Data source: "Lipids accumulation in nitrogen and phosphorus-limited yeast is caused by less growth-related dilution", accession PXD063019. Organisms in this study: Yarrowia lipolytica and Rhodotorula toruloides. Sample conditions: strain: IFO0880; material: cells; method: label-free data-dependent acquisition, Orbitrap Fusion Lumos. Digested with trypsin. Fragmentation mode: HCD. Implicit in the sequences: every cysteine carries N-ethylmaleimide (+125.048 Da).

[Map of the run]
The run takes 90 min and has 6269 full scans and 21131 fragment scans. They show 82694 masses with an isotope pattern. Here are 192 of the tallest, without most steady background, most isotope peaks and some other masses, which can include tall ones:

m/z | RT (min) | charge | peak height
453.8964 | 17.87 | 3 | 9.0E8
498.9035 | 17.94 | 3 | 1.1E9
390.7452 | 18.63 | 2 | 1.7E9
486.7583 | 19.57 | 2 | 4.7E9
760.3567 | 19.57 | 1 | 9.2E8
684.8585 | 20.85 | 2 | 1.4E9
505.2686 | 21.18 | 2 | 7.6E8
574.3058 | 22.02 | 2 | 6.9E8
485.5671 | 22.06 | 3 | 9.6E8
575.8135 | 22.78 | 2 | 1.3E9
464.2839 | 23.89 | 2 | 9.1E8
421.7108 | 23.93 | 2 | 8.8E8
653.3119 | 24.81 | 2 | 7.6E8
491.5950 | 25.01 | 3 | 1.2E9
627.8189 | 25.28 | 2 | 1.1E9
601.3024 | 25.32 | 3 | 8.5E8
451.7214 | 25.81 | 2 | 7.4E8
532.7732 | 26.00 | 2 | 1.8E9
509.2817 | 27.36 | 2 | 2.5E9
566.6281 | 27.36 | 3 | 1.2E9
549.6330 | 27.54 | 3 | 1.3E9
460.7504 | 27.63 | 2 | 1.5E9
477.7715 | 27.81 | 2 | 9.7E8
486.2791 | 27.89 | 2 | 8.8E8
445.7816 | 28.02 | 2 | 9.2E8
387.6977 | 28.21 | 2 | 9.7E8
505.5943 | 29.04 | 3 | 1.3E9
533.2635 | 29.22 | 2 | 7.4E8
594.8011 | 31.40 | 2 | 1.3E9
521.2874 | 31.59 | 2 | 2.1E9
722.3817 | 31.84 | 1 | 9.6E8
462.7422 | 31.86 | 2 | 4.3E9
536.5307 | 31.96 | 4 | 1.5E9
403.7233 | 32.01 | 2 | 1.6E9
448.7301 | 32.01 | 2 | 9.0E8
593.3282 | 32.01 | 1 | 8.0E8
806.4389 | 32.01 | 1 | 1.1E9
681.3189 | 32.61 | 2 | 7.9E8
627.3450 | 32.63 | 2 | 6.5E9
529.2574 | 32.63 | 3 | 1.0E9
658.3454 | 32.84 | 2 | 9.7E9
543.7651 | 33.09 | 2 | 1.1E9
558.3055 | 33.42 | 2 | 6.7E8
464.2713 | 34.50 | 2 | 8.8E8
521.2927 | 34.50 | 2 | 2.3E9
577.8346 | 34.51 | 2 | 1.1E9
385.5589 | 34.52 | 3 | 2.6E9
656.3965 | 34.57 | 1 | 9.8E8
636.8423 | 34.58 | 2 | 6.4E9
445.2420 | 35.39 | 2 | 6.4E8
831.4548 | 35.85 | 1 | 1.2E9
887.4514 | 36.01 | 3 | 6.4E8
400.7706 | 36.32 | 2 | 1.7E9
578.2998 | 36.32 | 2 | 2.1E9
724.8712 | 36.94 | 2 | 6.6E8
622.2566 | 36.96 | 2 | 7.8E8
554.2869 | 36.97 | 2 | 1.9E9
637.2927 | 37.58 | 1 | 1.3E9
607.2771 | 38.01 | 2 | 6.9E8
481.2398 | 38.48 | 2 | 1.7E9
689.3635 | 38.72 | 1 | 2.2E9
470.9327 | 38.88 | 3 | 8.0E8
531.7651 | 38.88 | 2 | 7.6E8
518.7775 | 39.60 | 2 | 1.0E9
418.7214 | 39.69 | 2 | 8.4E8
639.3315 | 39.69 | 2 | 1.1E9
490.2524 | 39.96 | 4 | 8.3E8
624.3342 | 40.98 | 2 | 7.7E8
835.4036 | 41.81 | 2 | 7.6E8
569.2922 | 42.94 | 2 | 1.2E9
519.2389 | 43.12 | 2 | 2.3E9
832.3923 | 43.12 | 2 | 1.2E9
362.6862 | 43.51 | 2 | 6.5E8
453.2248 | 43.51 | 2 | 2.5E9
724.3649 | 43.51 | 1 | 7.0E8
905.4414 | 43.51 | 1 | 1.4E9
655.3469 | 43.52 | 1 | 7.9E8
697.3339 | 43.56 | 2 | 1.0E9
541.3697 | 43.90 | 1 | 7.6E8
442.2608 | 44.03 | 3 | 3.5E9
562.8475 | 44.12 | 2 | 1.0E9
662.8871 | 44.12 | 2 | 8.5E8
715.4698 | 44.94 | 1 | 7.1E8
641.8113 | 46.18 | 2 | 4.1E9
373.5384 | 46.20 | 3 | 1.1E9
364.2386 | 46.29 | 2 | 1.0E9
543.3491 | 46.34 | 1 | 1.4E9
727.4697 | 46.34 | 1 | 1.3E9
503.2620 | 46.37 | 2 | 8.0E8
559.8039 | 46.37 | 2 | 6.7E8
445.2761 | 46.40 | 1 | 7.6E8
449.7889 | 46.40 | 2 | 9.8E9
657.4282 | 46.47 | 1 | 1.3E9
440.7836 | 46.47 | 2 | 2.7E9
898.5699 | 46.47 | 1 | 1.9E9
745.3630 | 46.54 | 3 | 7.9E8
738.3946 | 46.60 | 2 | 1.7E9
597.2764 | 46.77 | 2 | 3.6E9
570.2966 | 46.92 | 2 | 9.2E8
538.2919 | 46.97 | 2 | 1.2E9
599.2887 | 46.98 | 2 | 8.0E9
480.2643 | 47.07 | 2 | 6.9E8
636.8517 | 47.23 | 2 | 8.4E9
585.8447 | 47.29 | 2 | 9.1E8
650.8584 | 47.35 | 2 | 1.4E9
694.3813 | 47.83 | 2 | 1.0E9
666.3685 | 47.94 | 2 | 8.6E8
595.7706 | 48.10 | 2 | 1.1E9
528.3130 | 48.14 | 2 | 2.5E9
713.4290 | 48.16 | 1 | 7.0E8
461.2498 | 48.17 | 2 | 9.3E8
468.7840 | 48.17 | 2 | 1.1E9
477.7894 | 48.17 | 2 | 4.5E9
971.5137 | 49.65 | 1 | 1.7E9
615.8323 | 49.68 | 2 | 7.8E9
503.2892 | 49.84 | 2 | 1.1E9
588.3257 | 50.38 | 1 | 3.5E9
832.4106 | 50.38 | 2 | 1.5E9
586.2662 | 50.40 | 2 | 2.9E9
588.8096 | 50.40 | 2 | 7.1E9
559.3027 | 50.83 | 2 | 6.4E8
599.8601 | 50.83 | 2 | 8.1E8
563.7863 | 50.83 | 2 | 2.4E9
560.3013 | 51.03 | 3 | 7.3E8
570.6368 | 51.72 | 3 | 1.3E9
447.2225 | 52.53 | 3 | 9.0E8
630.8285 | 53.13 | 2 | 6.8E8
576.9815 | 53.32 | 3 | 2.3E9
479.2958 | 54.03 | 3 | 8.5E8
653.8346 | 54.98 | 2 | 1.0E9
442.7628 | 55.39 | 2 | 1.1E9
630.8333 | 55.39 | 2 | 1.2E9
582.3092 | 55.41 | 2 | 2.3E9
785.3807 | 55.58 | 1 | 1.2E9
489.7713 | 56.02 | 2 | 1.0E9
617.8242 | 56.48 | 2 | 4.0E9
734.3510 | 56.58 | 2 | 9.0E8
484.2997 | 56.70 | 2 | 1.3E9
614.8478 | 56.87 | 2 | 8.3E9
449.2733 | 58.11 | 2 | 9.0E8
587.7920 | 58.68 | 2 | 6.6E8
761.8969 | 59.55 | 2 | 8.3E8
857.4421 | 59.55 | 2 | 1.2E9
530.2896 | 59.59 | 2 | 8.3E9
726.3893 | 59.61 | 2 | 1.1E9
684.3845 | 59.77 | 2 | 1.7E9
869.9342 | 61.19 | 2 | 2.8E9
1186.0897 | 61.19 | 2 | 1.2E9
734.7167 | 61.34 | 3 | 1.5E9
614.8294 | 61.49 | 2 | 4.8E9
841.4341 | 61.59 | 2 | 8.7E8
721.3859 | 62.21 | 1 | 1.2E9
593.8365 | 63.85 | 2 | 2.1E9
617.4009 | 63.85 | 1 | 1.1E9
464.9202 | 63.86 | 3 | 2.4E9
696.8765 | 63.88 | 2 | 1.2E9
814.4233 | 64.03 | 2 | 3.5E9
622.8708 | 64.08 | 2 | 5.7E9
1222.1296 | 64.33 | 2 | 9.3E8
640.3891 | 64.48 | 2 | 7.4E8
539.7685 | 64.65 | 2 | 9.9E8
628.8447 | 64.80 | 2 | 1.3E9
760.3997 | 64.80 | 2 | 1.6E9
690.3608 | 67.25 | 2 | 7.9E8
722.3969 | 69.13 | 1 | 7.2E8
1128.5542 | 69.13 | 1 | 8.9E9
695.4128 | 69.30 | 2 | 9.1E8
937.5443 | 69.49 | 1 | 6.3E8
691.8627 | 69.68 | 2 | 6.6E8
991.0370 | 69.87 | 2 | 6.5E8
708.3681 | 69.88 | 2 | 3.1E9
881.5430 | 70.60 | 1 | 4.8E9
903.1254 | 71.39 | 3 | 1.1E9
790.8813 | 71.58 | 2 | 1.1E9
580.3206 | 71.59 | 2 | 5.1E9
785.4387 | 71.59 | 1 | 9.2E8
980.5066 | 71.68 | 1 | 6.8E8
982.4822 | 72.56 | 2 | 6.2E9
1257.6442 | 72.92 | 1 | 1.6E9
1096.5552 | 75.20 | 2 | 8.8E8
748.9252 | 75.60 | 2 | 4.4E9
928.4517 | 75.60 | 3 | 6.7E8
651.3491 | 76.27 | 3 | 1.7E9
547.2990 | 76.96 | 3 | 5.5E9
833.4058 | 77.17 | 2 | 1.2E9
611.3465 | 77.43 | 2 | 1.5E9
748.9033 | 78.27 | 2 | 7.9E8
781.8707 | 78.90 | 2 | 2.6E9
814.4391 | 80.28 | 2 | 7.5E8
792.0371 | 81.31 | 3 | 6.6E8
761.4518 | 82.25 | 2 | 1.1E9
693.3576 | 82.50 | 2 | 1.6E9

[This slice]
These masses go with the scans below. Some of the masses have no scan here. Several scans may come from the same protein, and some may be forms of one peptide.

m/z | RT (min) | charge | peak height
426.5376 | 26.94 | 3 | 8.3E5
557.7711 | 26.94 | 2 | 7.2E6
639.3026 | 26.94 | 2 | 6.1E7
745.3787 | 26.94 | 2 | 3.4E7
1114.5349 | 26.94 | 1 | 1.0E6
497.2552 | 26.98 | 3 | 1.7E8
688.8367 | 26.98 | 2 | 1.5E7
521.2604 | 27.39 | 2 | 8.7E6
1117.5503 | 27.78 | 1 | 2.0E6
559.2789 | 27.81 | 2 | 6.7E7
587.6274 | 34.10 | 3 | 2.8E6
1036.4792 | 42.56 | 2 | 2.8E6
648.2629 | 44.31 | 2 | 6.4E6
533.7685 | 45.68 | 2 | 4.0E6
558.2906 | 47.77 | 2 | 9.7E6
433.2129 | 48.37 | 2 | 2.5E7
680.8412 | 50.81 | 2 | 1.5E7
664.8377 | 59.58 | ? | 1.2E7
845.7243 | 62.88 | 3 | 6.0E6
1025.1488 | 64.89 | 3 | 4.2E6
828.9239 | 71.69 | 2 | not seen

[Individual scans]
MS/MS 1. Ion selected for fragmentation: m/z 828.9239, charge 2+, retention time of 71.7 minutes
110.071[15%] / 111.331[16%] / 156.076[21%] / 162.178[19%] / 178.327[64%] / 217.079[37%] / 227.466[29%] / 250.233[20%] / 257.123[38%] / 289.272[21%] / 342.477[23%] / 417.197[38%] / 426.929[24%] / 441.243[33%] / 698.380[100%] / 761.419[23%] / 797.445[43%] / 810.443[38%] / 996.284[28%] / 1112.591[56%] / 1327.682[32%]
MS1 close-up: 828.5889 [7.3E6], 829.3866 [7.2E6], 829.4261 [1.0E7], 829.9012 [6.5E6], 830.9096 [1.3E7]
Suggested sequence: TDLSQSDLVGSLAITH 99%
Identified fragments: {"110.071": "imm H", "156.076": "y1", "217.079": "b2", "257.123": "y2", "417.197": "b4", "441.243": "y4", "698.380": "y7", "797.445": "y8", "1112.591": "y11", "1327.682": "y13"}

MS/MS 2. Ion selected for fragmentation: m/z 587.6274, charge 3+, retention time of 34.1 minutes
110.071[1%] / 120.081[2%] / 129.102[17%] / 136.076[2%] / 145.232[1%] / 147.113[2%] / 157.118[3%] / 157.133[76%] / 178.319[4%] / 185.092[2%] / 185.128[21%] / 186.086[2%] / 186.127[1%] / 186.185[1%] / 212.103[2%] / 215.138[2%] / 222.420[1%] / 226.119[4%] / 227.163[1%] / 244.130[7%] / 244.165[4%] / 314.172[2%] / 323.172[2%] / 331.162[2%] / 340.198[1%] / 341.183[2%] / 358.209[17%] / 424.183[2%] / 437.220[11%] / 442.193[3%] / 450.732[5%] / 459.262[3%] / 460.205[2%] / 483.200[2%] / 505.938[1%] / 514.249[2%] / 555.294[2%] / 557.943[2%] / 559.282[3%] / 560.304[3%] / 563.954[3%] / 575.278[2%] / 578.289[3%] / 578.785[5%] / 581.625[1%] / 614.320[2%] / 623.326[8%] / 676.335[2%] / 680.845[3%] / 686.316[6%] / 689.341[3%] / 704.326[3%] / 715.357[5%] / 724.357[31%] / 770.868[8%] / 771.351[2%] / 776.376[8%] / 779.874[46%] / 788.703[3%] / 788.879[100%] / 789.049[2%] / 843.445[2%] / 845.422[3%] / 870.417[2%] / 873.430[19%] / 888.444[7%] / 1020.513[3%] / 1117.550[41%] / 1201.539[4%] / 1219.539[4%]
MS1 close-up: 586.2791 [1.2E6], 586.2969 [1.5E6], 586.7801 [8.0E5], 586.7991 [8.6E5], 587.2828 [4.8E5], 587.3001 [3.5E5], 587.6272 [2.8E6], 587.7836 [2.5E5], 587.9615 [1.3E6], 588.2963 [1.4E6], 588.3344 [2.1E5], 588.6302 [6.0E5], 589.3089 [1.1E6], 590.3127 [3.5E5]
Suggested sequence: AIESDKPFPSETTPNK 99%
Identified fragments: {"120.081": "imm F", "129.102": "y1-18", "147.113": "y1", "157.133": "a2", "185.092": "int(PS)", "185.128": "b2", "212.103": "int(PN)", "244.130": "y2-17", "314.172": "b3", "331.162": "int(SDK)", "340.198": "y3-18", "341.183": "y3-17", "358.209": "y3", "437.220": "y8^2+", "459.262": "y4", "460.205": "int(ESDK)", "559.282": "y10^2+", "560.304": "y5", "581.625": "precursor-18^3+", "614.320": "y11-18^2+", "623.326": "y11^2+", "680.845": "y12^2+", "689.341": "y6", "715.357": "y13-18^2+", "724.357": "y13^2+", "776.376": "y7", "779.874": "y14-18^2+", "788.879": "y14^2+", "845.422": "y15^2+", "873.430": "y8", "888.444": "b8", "1020.513": "y9", "1117.550": "y10"}

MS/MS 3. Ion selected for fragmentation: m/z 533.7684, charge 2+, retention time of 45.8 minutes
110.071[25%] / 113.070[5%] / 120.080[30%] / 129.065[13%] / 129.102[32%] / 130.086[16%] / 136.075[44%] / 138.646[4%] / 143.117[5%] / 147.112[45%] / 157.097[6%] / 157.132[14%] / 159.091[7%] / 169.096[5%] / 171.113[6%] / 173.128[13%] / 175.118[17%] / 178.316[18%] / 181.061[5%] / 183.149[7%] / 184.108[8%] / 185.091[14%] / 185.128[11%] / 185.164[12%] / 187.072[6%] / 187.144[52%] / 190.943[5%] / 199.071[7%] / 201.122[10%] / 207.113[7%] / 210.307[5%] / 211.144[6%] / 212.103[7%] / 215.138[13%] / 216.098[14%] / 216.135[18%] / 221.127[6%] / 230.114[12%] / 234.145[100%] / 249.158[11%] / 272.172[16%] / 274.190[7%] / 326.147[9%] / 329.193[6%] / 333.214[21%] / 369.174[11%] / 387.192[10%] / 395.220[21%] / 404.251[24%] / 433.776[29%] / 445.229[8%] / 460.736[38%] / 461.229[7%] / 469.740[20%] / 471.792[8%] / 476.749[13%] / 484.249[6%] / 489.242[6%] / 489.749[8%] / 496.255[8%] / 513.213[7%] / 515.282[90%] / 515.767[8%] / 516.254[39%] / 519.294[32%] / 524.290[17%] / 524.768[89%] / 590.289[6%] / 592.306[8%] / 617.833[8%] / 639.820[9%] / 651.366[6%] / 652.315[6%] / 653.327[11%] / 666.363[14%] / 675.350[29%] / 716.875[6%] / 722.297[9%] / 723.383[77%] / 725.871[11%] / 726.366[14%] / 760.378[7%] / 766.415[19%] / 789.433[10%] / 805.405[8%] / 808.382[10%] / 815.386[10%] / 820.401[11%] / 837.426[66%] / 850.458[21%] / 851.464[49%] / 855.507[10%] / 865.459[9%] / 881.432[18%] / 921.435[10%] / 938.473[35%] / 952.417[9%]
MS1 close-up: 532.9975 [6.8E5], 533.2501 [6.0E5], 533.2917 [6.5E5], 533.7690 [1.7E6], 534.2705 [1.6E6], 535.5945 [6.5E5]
Suggested sequence: GATNGFWVSK 99%
Identified fragments: {"120.080": "imm F", "129.065": "b2", "129.102": "y1-18", "130.086": "y1-17", "147.112": "y1", "159.091": "imm W", "212.103": "b3-18", "216.098": "int(TN)", "216.135": "y2-18", "230.114": "b3", "234.145": "y2", "326.147": "b4-18", "333.214": "y3", "460.736": "y8-18^2+", "461.229": "y8-17^2+", "469.740": "y8^2+", "496.255": "y9-18^2+", "519.294": "y4", "524.768": "precursor-18^2+", "666.363": "y5", "723.383": "y6", "815.386": "b8-18", "820.401": "y7-17", "837.426": "y7", "938.473": "y8"}

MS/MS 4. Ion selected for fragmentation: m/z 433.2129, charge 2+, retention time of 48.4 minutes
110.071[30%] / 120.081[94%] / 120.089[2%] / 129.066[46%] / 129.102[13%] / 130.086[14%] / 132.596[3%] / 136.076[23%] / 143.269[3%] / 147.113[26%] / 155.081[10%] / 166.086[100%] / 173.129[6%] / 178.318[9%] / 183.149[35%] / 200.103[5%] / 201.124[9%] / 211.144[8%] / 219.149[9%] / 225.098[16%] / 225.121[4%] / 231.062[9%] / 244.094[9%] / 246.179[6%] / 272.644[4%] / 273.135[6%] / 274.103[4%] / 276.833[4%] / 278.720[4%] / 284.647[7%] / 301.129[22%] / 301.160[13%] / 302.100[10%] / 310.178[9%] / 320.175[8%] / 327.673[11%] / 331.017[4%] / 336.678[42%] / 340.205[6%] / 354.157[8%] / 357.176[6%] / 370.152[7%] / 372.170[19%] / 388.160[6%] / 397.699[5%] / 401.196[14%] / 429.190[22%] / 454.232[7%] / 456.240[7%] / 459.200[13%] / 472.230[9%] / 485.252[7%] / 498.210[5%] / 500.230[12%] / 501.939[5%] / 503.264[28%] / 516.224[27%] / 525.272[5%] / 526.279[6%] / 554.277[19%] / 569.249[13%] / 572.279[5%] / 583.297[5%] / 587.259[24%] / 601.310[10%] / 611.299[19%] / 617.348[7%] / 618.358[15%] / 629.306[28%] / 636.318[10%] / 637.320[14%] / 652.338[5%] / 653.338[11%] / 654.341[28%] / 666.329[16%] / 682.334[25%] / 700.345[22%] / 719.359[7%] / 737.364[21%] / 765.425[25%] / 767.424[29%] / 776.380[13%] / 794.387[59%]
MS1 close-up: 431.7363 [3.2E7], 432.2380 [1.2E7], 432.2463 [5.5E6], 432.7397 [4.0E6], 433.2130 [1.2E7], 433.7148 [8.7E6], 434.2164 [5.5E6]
Suggested sequence: AGAYHSLF 99%
Identified fragments: {"110.071": "imm H", "120.081": "imm F", "129.066": "b2", "136.076": "imm Y", "166.086": "y1", "173.129": "int(SL-28)", "200.103": "b3", "201.124": "int(SL)", "225.098": "int(HS)", "273.135": "int(YH-28)", "301.129": "int(YH)", "372.170": "int(AYH)", "397.699": "y7^2+", "429.190": "int(GAYH)", "459.200": "int(AYHS)", "472.230": "a5", "485.252": "y4-18", "500.230": "b5", "503.264": "y4", "569.249": "b6-18", "587.259": "b6", "666.329": "y5", "682.334": "b7-18", "700.345": "b7", "719.359": "y6-18", "737.364": "y6", "776.380": "y7-18", "794.387": "y7"}

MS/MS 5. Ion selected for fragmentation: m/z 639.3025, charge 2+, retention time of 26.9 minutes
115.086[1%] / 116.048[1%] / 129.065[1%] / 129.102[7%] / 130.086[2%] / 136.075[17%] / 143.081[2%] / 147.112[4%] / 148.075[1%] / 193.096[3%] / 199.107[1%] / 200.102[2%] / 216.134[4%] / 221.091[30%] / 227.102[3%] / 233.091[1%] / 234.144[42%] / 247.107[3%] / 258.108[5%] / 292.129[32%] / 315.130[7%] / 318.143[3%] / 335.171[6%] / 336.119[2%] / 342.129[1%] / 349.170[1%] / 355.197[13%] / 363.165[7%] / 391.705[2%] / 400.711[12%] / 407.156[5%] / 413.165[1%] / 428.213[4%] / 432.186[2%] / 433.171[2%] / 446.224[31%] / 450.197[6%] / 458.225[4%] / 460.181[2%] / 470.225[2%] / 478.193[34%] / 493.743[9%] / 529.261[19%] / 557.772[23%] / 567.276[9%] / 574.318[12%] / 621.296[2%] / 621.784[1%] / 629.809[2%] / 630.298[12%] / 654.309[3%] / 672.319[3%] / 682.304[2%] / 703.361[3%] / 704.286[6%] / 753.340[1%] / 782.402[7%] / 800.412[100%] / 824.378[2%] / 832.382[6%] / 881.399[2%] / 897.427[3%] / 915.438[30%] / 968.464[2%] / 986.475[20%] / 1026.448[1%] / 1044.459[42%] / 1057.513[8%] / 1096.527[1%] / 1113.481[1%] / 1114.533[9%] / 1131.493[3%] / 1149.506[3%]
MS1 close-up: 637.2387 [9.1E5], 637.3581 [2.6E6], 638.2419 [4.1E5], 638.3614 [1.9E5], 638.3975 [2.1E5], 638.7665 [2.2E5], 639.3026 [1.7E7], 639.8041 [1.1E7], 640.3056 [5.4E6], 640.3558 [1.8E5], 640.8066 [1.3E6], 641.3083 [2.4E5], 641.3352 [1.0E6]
Suggested sequence: YGAADPEKPDSK 99%
Identified fragments: {"115.086": "int(AA-28)", "129.065": "int(GA)", "129.102": "y1-18", "130.086": "y1-17", "136.075": "imm Y", "143.081": "int(AA)", "147.112": "y1", "193.096": "a2", "199.107": "int(PE-28)", "200.102": "int(GAA)", "216.134": "y2-18", "221.091": "b2", "227.102": "int(PE)", "234.144": "y2", "258.108": "int(AAD)", "292.129": "b3", "315.130": "int(GAAD)", "335.171": "a4", "342.129": "int(DPE)", "349.170": "y3", "355.197": "int(PEK)", "363.165": "b4", "391.705": "y7-18^2+", "400.711": "y7^2+", "413.165": "int(ADPE)", "428.213": "y4-18", "446.224": "y4", "450.197": "a5", "458.225": "y8^2+", "460.181": "b5-18", "470.225": "int(DPEK)", "478.193": "b5", "493.743": "y9^2+", "529.261": "y10^2+", "557.772": "y11^2+", "567.276": "int(PEKPD)", "574.318": "y5", "630.298": "precursor-18^2+", "654.309": "int(PEKPDS)", "703.361": "y6", "704.286": "b7", "782.402": "y7-18", "800.412": "y7", "832.382": "b8", "897.427": "y8-18", "915.438": "y8", "968.464": "y9-18", "986.475": "y9", "1026.448": "b10-18", "1044.459": "b10", "1057.513": "y10", "1096.527": "y11-18", "1113.481": "b11-18", "1114.533": "y11", "1131.493": "b11"}

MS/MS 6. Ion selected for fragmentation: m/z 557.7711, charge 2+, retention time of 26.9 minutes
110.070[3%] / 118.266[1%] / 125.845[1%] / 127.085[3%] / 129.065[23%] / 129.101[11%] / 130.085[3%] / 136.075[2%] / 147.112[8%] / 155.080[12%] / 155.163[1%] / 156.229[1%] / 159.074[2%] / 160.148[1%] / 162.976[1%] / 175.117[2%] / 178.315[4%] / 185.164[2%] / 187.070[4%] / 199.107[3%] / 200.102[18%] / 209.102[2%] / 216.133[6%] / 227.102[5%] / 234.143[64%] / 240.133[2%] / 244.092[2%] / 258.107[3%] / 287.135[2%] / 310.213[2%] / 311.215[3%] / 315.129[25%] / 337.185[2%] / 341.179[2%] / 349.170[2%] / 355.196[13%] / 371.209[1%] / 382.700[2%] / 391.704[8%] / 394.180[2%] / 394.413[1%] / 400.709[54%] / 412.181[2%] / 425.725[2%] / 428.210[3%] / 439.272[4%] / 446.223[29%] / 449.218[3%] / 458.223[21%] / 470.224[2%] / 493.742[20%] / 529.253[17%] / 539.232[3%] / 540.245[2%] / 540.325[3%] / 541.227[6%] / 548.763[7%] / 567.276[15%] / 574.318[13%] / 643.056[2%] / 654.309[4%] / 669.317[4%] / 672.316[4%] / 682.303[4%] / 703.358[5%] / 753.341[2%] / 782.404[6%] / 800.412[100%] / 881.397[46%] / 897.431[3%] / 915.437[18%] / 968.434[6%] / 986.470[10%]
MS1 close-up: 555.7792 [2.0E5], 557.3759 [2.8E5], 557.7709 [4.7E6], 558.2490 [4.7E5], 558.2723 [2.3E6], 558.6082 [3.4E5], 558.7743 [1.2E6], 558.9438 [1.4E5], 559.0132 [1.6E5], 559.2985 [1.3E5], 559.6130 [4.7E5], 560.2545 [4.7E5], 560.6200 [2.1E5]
Against scan 5, the neutral mass is about 163.06 Da lighter. The two peak together, so the shorter may have broken off the longer in the ion source. Recurring here: that scan's y6, y7, y7^2+, y8, y8^2+, y9, y9^2+ and y10^2+. Shifted by that mass: that scan's b3 to 129.065 (b2 here), b4 to 200.102 (b3 here), b5 to 315.129 (b4 here), b7 to 541.227 (b6 here), b8 to 669.317 (b7 here).
Suggested sequence: GAADPEKPDSK 99%
Identified fragments: {"129.065": "b2", "129.101": "y1-18", "130.085": "y1-17", "147.112": "y1", "159.074": "int(AD-28)", "187.070": "int(AD)", "199.107": "int(PE-28)", "200.102": "b3", "216.133": "y2-18", "227.102": "int(PE)", "234.143": "y2", "258.107": "int(AAD)", "287.135": "a4", "315.129": "b4", "337.185": "int(PEK-18)", "341.179": "int(KPD)", "349.170": "y3", "355.196": "int(PEK)", "391.704": "y7-18^2+", "400.709": "y7^2+", "412.181": "b5", "428.210": "y4-18", "446.223": "y4", "449.218": "y8-18^2+", "458.223": "y8^2+", "470.224": "int(DPEK)", "493.742": "y9^2+", "529.253": "y10^2+", "541.227": "b6", "548.763": "precursor-18^2+", "567.276": "int(PEKPD)", "574.318": "y5", "654.309": "int(PEKPDS)", "669.317": "b7", "703.358": "y6", "782.404": "y7-18", "800.412": "y7", "881.397": "b9", "897.431": "y8-18", "915.437": "y8", "968.434": "b10", "986.470": "y9"}

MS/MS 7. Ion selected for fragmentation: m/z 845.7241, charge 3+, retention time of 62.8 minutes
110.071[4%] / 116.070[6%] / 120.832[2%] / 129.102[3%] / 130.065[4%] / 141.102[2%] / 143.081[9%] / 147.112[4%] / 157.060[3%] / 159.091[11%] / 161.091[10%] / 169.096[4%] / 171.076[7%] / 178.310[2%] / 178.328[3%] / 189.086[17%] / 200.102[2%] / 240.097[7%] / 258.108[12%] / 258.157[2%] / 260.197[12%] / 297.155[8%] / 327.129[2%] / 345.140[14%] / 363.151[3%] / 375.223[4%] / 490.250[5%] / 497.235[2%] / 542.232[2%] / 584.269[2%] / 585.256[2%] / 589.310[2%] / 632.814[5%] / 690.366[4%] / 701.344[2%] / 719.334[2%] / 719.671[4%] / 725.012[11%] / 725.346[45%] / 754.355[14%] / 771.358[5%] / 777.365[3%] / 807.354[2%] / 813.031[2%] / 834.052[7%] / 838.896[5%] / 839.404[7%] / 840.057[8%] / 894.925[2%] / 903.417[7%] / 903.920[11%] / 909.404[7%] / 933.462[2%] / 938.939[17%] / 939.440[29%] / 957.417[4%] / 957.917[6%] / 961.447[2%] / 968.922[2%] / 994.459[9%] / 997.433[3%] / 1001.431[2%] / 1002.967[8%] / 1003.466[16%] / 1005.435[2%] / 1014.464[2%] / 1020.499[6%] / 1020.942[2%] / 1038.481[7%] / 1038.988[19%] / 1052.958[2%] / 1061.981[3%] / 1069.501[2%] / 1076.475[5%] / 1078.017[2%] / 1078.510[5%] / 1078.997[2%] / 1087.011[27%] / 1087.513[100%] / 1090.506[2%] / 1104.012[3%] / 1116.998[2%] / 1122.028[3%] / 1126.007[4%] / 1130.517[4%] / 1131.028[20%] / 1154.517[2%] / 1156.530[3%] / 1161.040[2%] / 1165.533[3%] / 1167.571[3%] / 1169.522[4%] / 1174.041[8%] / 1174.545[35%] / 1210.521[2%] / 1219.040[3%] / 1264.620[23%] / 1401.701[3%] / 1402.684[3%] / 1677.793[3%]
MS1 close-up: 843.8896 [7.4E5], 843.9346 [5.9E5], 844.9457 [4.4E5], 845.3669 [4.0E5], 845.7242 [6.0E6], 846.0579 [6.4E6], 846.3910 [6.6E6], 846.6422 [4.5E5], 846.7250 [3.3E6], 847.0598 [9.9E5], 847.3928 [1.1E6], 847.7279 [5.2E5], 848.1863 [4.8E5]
Suggested sequence: STSSPAQAESSTHPFSGWTVDDLK 99%
Identified fragments: {"110.071": "imm H", "129.102": "y1-18", "147.112": "y1", "159.091": "imm W", "161.091": "a2", "171.076": "b2-18", "189.086": "b2", "258.108": "b3-18", "260.197": "y2", "297.155": "int(PAQ)", "345.140": "b4-18", "363.151": "b4", "375.223": "y3", "490.250": "y4", "497.235": "int(PAQAE)", "584.269": "int(PAQAES)", "632.814": "y11^2+", "690.366": "y6", "701.344": "y12^2+", "838.896": "y15^2+", "839.404": "y15^2+ isotope", "840.057": "precursor-17^3+", "903.417": "y16^2+", "903.920": "y16^2+ isotope", "933.462": "y8", "938.939": "y17^2+", "939.440": "y17^2+ isotope", "994.459": "y18-17^2+", "1002.967": "y18^2+", "1003.466": "y9-17", "1014.464": "b20-18^2+", "1020.499": "y9", "1038.481": "y19^2+", "1078.017": "y20-18^2+", "1078.510": "y20-17^2+", "1087.011": "y20^2+", "1130.517": "y21^2+", "1165.533": "y22-17^2+", "1167.571": "y10", "1174.041": "y22^2+", "1264.620": "y11"}

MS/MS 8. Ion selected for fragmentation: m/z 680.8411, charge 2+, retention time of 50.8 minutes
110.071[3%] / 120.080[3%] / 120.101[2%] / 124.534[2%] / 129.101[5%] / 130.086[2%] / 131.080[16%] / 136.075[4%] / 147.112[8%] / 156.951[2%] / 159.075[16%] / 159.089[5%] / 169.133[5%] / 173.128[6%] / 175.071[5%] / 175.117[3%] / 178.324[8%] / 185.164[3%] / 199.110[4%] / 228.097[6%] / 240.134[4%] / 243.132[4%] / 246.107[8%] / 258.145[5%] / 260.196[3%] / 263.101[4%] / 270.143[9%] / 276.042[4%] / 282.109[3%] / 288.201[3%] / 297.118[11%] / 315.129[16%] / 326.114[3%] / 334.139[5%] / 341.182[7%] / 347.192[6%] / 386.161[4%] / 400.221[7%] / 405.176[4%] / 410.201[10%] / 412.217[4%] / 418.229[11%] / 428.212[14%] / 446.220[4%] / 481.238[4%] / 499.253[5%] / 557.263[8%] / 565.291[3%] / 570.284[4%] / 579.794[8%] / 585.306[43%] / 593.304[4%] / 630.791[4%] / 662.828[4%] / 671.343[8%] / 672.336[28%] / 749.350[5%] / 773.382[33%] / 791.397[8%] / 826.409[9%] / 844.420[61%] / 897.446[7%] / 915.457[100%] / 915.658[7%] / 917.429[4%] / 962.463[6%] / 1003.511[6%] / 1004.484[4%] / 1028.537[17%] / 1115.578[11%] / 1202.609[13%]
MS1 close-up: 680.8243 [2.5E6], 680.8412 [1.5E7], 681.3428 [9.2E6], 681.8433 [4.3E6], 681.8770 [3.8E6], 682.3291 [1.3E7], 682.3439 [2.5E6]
Suggested sequence: SASSLAATSPCLK 99%
Identified fragments: {"129.101": "y1-18", "130.086": "y1-17", "131.080": "a2", "147.112": "y1", "159.075": "b2", "175.071": "int(SS)", "228.097": "b3-18", "246.107": "b3", "260.196": "y2", "315.129": "b4-18", "326.114": "int(PC)", "418.229": "a5", "428.212": "b5-18", "446.220": "b5", "499.253": "b6-18", "570.284": "b7-18", "585.306": "y4", "671.343": "b8-18", "672.336": "y5", "773.382": "y6", "826.409": "y7-18", "844.420": "y7", "897.446": "y8-18", "915.457": "y8", "1028.537": "y9", "1115.578": "y10", "1202.609": "y11"}

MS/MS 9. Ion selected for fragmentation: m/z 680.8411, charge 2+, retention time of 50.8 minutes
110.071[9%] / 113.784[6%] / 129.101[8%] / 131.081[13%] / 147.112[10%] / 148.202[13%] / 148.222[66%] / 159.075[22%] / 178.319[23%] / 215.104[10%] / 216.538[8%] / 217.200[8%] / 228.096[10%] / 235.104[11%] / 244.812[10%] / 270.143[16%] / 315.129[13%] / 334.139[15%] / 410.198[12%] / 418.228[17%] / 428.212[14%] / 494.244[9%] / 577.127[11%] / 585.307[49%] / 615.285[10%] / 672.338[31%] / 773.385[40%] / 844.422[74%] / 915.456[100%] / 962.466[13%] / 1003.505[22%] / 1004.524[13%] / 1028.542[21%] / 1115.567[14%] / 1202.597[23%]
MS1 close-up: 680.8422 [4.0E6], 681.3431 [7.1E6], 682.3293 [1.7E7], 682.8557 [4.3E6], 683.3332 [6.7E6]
The same precursor as scan 8 and at about the same time. The peaks in common include scan 8's y4, y5, y6, y7, y8, y9, y10 and y11.
Suggested sequence: SASSLAATSPCLK 99%
Identified fragments: {"129.101": "y1-18", "131.081": "a2", "147.112": "y1", "159.075": "b2", "228.096": "b3-18", "315.129": "b4-18", "428.212": "b5-18", "585.307": "y4", "672.338": "y5", "773.385": "y6", "844.422": "y7", "915.456": "y8", "1028.542": "y9", "1115.567": "y10", "1202.597": "y11"}

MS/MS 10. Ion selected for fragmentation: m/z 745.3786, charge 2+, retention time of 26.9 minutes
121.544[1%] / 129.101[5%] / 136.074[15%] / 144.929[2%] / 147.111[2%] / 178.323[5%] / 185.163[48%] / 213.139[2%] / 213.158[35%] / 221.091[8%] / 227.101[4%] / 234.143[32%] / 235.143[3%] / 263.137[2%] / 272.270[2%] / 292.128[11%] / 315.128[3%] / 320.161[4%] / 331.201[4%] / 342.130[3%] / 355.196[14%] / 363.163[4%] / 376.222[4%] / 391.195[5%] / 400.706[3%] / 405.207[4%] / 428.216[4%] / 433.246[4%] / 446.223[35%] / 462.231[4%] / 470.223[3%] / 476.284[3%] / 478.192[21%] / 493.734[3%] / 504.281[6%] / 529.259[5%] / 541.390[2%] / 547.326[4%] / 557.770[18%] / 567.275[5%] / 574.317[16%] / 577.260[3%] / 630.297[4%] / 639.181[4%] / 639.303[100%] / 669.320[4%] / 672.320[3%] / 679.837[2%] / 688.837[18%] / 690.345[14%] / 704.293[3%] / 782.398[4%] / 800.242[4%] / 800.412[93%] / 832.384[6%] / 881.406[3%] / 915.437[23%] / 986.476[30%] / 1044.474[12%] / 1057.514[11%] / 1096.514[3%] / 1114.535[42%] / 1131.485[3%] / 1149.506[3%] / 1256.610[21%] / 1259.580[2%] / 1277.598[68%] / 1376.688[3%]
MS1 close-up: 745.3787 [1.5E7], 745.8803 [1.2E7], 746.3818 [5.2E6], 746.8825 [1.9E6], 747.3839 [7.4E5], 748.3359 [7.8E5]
Against scan 5, this peptide measures about 212.15 Da heavier. The two peak together, so the shorter may have broken off the longer in the ion source. Recurring here: that scan's y7, y7^2+, y8, y9, y10, y10^2+, y11 and y11^2+. Shifted by that mass: that scan's b2 to 433.246 (b4 here), b3 to 504.281 (b5 here), b5 to 690.345 (b7 here), b10 to 1256.610 (b12 here).
Suggested sequence: IVYGAADPEKPDSK 99%
Identified fragments: {"129.101": "y1-18", "136.074": "imm Y", "147.111": "y1", "185.163": "a2", "213.158": "b2", "221.091": "int(YG)", "227.101": "int(PE)", "234.143": "y2", "235.143": "int(VY-28)", "263.137": "int(VY)", "292.128": "int(YGA)", "315.128": "int(GAAD)", "320.161": "int(VYG)", "342.130": "int(DPE)", "355.196": "int(PEK)", "363.163": "int(YGAA)", "376.222": "b3", "391.195": "int(VYGA)", "400.706": "y7^2+", "428.216": "y4-18", "433.246": "b4", "446.223": "y4", "470.223": "int(DPEK)", "476.284": "a5", "504.281": "b5", "529.259": "y10^2+", "557.770": "y11^2+", "567.275": "int(PEKPD)", "574.317": "y5", "630.297": "y12-18^2+", "639.303": "y12^2+", "672.320": "b13^2+", "679.837": "y13-18^2+", "688.837": "y13^2+", "690.345": "b7", "782.398": "y7-18", "800.412": "y7", "915.437": "y8", "986.476": "y9", "1057.514": "y10", "1096.514": "y11-18", "1114.535": "y11", "1256.610": "b12", "1259.580": "y12-18", "1277.598": "y12"}

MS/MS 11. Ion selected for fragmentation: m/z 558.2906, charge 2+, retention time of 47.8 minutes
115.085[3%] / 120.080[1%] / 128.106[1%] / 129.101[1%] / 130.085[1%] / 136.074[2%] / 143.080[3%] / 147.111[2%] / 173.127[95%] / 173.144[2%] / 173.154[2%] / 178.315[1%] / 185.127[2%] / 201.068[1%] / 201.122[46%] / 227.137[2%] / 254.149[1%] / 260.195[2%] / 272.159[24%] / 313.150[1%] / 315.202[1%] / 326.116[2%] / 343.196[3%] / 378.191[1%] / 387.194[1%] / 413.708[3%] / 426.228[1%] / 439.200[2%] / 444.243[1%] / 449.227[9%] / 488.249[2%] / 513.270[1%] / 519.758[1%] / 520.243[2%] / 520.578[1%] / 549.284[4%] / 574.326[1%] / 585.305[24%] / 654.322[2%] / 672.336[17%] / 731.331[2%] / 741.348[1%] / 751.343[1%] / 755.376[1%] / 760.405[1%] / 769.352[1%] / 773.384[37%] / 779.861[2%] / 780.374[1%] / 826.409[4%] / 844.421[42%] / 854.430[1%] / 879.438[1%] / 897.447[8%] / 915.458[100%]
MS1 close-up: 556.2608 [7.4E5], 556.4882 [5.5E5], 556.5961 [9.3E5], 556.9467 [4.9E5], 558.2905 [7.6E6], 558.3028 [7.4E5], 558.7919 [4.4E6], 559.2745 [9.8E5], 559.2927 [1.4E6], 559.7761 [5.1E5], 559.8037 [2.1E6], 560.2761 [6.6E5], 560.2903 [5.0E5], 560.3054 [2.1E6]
Against scan 8, the neutral mass is about 245.10 Da lighter. Recurring here: that scan's y1, y2, y4, y5, y6, y7 and y8. Moved by the same mass: that scan's b5 to 201.122 (b2 here).
Suggested sequence: SLAATSPCLK 99%
Identified fragments: {"115.085": "int(AA-28)", "129.101": "y1-18", "130.085": "y1-17", "143.080": "int(AA)", "147.111": "y1", "173.127": "a2", "185.127": "int(LA)", "201.122": "b2", "254.149": "b3-18", "260.195": "y2", "272.159": "b3", "315.202": "a4", "326.116": "int(PC)", "343.196": "b4", "378.191": "y6-18^2+", "387.194": "y6^2+", "413.708": "y7-18^2+", "439.200": "int(PCL)", "444.243": "b5", "449.227": "y8-18^2+", "488.249": "y3", "513.270": "b6-18", "549.284": "precursor-18^2+", "585.305": "y4", "654.322": "y5-18", "672.336": "y5", "755.376": "y6-18", "773.384": "y6", "826.409": "y7-18", "844.421": "y7", "897.447": "y8-18", "915.458": "y8"}

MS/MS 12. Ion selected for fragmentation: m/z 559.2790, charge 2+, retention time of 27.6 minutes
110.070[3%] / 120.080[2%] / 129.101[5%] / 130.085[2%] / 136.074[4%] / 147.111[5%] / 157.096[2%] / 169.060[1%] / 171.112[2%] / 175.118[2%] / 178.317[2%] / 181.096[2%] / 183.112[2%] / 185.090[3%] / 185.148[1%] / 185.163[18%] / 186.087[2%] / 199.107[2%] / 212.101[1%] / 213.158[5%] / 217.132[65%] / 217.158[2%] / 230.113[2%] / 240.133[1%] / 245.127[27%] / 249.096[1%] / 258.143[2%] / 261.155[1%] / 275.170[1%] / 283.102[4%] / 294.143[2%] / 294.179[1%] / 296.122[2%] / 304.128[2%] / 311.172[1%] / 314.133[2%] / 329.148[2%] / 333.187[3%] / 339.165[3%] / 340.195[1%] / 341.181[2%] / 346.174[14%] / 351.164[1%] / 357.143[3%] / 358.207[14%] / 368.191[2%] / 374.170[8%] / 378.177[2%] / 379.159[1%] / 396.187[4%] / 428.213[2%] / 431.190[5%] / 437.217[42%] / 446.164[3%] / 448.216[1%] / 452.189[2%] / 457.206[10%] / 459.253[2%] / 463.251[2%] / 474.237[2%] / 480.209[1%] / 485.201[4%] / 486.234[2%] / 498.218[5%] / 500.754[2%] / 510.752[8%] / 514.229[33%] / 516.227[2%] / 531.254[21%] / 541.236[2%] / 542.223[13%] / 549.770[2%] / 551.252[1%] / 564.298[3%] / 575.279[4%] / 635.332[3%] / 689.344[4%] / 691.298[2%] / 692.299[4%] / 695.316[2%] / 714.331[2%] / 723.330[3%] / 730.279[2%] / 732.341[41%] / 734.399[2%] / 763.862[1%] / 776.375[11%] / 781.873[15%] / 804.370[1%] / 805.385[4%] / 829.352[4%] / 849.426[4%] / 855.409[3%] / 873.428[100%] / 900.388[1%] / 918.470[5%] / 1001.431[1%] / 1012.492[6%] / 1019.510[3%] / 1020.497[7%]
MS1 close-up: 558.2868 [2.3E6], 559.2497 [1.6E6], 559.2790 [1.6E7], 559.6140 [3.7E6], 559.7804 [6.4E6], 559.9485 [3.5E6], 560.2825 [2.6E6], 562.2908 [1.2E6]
Against scan 2, the neutral mass is about 643.32 Da lighter. The peaks in common include that scan's y1, y3, y4, y6, y7, y8, y8^2+ and y9. Moved by the same mass: that scan's b8 to 245.127 (b2 here).
Suggested sequence: PFPSETTPNK 99%
Identified fragments: {"120.080": "imm F", "129.101": "y1-18", "130.085": "y1-17", "147.111": "y1", "157.096": "int(PS-28)", "171.112": "int(TP-28)", "181.096": "int(TP-18)", "185.090": "int(PS)", "199.107": "int(TP)", "212.101": "int(PN)", "217.132": "a2", "245.127": "b2", "261.155": "y2", "296.122": "int(PSE-18)", "314.133": "int(PSE)", "340.195": "y3-18", "341.181": "y3-17", "358.207": "y3", "428.213": "y8-18^2+", "437.217": "y8^2+", "459.253": "y4", "510.752": "y9^2+", "516.227": "int(PSETT)", "689.344": "y6", "776.375": "y7", "855.409": "y8-18", "873.428": "y8", "1020.497": "y9"}

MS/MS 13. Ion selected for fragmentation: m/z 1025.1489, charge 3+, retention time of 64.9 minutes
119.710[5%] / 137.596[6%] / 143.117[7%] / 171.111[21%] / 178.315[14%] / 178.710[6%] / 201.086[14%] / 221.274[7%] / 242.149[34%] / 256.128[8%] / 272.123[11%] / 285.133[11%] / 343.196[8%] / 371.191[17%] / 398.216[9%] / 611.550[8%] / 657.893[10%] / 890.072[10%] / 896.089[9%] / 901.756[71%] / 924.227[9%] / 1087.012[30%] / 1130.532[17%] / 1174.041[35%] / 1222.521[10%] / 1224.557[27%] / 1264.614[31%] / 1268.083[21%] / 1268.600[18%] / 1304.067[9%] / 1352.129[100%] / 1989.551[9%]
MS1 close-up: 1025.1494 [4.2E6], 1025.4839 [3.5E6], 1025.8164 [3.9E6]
Against scan 7, this peptide measures about 538.27 Da heavier. Recurring here: that scan's y11, y20^2+, y21^2+ and y22^2+.
Suggested sequence: VAAEPASTSSPAQAESSTHPFSGWTVDDLK 90%
Identified fragments: {"143.117": "a2", "171.111": "b2", "201.086": "int(AE)", "242.149": "b3", "256.128": "int(PAS)", "272.123": "int(AAE)", "343.196": "a4", "371.191": "b4", "1087.012": "y20^2+", "1130.532": "y21^2+", "1174.041": "y22^2+", "1224.557": "y23^2+", "1264.614": "y11", "1268.083": "y24^2+", "1268.600": "b14", "1352.129": "y26^2+"}

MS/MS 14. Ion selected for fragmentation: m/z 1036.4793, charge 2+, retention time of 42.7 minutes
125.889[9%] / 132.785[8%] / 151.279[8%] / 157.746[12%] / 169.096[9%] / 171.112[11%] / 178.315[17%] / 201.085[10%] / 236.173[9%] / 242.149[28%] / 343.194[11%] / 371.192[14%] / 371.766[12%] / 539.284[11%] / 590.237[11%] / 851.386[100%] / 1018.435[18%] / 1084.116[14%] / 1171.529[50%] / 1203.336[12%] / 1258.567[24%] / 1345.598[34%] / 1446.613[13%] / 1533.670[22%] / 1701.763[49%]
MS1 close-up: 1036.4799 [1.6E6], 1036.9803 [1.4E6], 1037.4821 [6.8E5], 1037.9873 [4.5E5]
Compared with scan 13, this peptide measures about 1001.48 Da lighter. Recurring here: that scan's b2, b3 and b4. Shifted by that mass, divided by the ion's charge: that scan's y26^2+ to 851.386 (y17^2+ here).
Suggested sequence: VAAEPASTSSPAQAESSTHPF 90%
Identified fragments: {"169.096": "int(PA)", "171.112": "b2", "201.085": "int(AE)", "242.149": "b3", "343.194": "a4", "371.192": "b4", "539.284": "b6", "851.386": "y17^2+", "1171.529": "y11", "1258.567": "y12", "1345.598": "y13", "1533.670": "y15", "1701.763": "y17"}

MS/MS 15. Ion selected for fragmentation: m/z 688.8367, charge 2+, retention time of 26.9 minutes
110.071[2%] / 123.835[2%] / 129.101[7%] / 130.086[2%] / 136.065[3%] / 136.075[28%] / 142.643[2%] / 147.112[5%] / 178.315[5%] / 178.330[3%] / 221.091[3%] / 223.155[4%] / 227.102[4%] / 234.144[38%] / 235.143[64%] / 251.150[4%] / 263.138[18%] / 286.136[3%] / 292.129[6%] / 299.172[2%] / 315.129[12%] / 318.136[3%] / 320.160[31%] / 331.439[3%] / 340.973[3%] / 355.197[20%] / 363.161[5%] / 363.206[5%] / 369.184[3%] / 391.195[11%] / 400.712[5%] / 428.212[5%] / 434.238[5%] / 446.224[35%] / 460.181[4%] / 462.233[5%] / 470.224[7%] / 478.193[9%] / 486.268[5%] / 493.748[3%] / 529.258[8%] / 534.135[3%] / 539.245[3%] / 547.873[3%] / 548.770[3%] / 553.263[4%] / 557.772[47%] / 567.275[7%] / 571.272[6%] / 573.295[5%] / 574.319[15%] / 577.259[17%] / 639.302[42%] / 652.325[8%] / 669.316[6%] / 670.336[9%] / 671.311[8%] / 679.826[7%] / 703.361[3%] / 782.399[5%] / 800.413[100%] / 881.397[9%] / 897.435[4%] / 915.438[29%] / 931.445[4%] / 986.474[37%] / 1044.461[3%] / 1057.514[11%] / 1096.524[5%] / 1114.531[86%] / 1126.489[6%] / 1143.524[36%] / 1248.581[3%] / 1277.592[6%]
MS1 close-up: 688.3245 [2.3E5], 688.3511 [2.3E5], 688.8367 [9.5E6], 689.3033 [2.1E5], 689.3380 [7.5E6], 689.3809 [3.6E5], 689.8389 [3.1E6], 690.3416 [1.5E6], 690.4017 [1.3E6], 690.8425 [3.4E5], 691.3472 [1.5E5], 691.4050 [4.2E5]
Compared with scan 5, the neutral mass is about 99.07 Da heavier. Shared peaks include scan 5's y7^2+, y8, y9, y9^2+, y10, y10^2+, y11 and y11^2+. Moved by the same mass: that scan's b2 to 320.160 (b3 here), b3 to 391.195 (b4 here), b4 to 462.233 (b5 here), b5 to 577.259 (b6 here), b8 to 931.445 (b9 here).
Suggested sequence: VYGAADPEKPDSK 99%
Identified fragments: {"129.101": "y1-18", "130.086": "y1-17", "136.075": "imm Y", "147.112": "y1", "221.091": "int(YG)", "227.102": "int(PE)", "234.144": "y2", "235.143": "a2", "263.138": "b2", "292.129": "int(YGA)", "315.129": "int(GAAD)", "320.160": "b3", "355.197": "int(PEK)", "391.195": "b4", "400.712": "y7^2+", "428.212": "y4-18", "434.238": "a5", "446.224": "y4", "462.233": "b5", "470.224": "int(DPEK)", "493.748": "y9^2+", "529.258": "y10^2+", "548.770": "y11-18^2+", "557.772": "y11^2+", "567.275": "int(PEKPD)", "574.319": "y5", "577.259": "b6", "639.302": "y12^2+", "679.826": "precursor-18^2+", "703.361": "y6", "782.399": "y7-18", "800.413": "y7", "897.435": "y8-18", "915.438": "y8", "931.445": "b9", "986.474": "y9", "1057.514": "y10", "1096.524": "y11-18", "1114.531": "y11", "1143.524": "b11", "1277.592": "y12"}

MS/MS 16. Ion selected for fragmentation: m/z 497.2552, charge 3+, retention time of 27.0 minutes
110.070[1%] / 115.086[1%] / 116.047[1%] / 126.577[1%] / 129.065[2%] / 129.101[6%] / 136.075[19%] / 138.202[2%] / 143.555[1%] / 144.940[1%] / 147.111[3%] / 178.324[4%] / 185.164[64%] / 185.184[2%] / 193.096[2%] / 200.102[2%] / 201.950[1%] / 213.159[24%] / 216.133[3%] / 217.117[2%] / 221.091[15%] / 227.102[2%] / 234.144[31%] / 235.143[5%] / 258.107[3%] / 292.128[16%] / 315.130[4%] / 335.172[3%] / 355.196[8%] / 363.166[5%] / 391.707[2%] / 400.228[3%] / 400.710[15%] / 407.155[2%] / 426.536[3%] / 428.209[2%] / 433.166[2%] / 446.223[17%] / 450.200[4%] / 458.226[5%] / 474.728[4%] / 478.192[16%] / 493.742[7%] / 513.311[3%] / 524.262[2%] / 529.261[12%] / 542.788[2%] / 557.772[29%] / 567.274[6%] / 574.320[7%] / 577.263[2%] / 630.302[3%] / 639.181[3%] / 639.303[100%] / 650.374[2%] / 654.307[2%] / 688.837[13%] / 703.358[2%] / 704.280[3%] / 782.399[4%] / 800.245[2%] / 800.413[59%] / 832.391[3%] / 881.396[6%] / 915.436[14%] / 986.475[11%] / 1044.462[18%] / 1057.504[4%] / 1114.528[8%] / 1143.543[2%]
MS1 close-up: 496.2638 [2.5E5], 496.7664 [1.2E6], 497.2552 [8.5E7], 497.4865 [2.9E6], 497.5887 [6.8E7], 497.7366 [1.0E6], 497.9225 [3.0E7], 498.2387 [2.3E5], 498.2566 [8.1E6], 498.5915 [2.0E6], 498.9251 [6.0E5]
Same neutral mass as scan 10, at another charge and at about the same time. Recurring here: scan 10's y8, y9, y10, y10^2+, y11, y11^2+, y12^2+ and y13^2+.
Suggested sequence: IVYGAADPEKPDSK 99%
Identified fragments: {"129.065": "int(GA)", "129.101": "y1-18", "136.075": "imm Y", "147.111": "y1", "185.164": "a2", "193.096": "int(YG-28)", "200.102": "int(GAA)", "213.159": "b2", "216.133": "y2-18", "217.117": "y2-17", "221.091": "int(YG)", "227.102": "int(PE)", "234.144": "y2", "258.107": "int(AAD)", "292.128": "int(YGA)", "315.130": "int(GAAD)", "355.196": "int(PEK)", "363.166": "int(YGAA)", "391.707": "y7-18^2+", "400.710": "y7^2+", "426.536": "y12^3+", "428.209": "y4-18", "446.223": "y4", "458.226": "y8^2+", "493.742": "y9^2+", "529.261": "y10^2+", "557.772": "y11^2+", "567.274": "int(PEKPD)", "574.320": "y5", "630.302": "y12-18^2+", "639.303": "y12^2+", "654.307": "int(PEKPDS)", "688.837": "y13^2+", "703.358": "y6", "782.399": "y7-18", "800.413": "y7", "915.436": "y8", "986.475": "y9", "1057.504": "y10", "1114.528": "y11"}

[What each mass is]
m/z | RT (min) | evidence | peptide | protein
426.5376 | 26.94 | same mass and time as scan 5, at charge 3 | YGAADPEKPDSK | Clu domain-containing protein (A0A0K3C7H3)
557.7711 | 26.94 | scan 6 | GAADPEKPDSK | Clu domain-containing protein (A0A0K3C7H3)
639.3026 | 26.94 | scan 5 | YGAADPEKPDSK | Clu domain-containing protein (A0A0K3C7H3)
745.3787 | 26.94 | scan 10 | IVYGAADPEKPDSK | Clu domain-containing protein (A0A0K3C7H3)
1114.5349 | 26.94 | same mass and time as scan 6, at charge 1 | GAADPEKPDSK | Clu domain-containing protein (A0A0K3C7H3)
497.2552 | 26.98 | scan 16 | IVYGAADPEKPDSK | Clu domain-containing protein (A0A0K3C7H3)
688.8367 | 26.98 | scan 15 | VYGAADPEKPDSK | Clu domain-containing protein (A0A0K3C7H3)
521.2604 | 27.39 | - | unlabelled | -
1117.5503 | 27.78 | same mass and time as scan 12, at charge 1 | PFPSETTPNK | Clu domain-containing protein (A0A0K3C7H3)
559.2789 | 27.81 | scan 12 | PFPSETTPNK | Clu domain-containing protein (A0A0K3C7H3)
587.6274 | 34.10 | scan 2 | AIESDKPFPSETTPNK | Clu domain-containing protein (A0A0K3C7H3)
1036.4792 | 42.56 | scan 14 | VAAEPASTSSPAQAESSTHPF | Clu domain-containing protein (A0A0K3C7H3)
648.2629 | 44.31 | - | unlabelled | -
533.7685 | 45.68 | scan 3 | GATNGFWVSK | Clu domain-containing protein (A0A0K3C7H3)
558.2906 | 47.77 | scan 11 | SLAATSPCLK | Clu domain-containing protein (A0A0K3C7H3)
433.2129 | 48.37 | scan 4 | AGAYHSLF | Clu domain-containing protein (A0A0K3C7H3)
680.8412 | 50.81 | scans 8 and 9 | SASSLAATSPCLK | Clu domain-containing protein (A0A0K3C7H3)
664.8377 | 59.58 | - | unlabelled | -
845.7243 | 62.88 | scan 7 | STSSPAQAESSTHPFSGWTVDDLK | Clu domain-containing protein (A0A0K3C7H3)
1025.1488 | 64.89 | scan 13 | VAAEPASTSSPAQAESSTHPFSGWTVDDLK | Clu domain-containing protein (A0A0K3C7H3)
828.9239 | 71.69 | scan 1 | TDLSQSDLVGSLAITH | Clu domain-containing protein (A0A0K3C7H3)

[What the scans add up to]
- Scans 1, 2, 3, 4, 5, 6, 7, 8, 9, 10, 11, 12, 13, 14, 15 and 16: 14 peptides of Clu domain-containing protein (FGENESH: predicted gene_2.689, A0A0K3C7H3). These scans cover residues 271-300, 310-322, 359-368, 388-395, 419-434, 650-665 and 676-689 of its 1531 residues.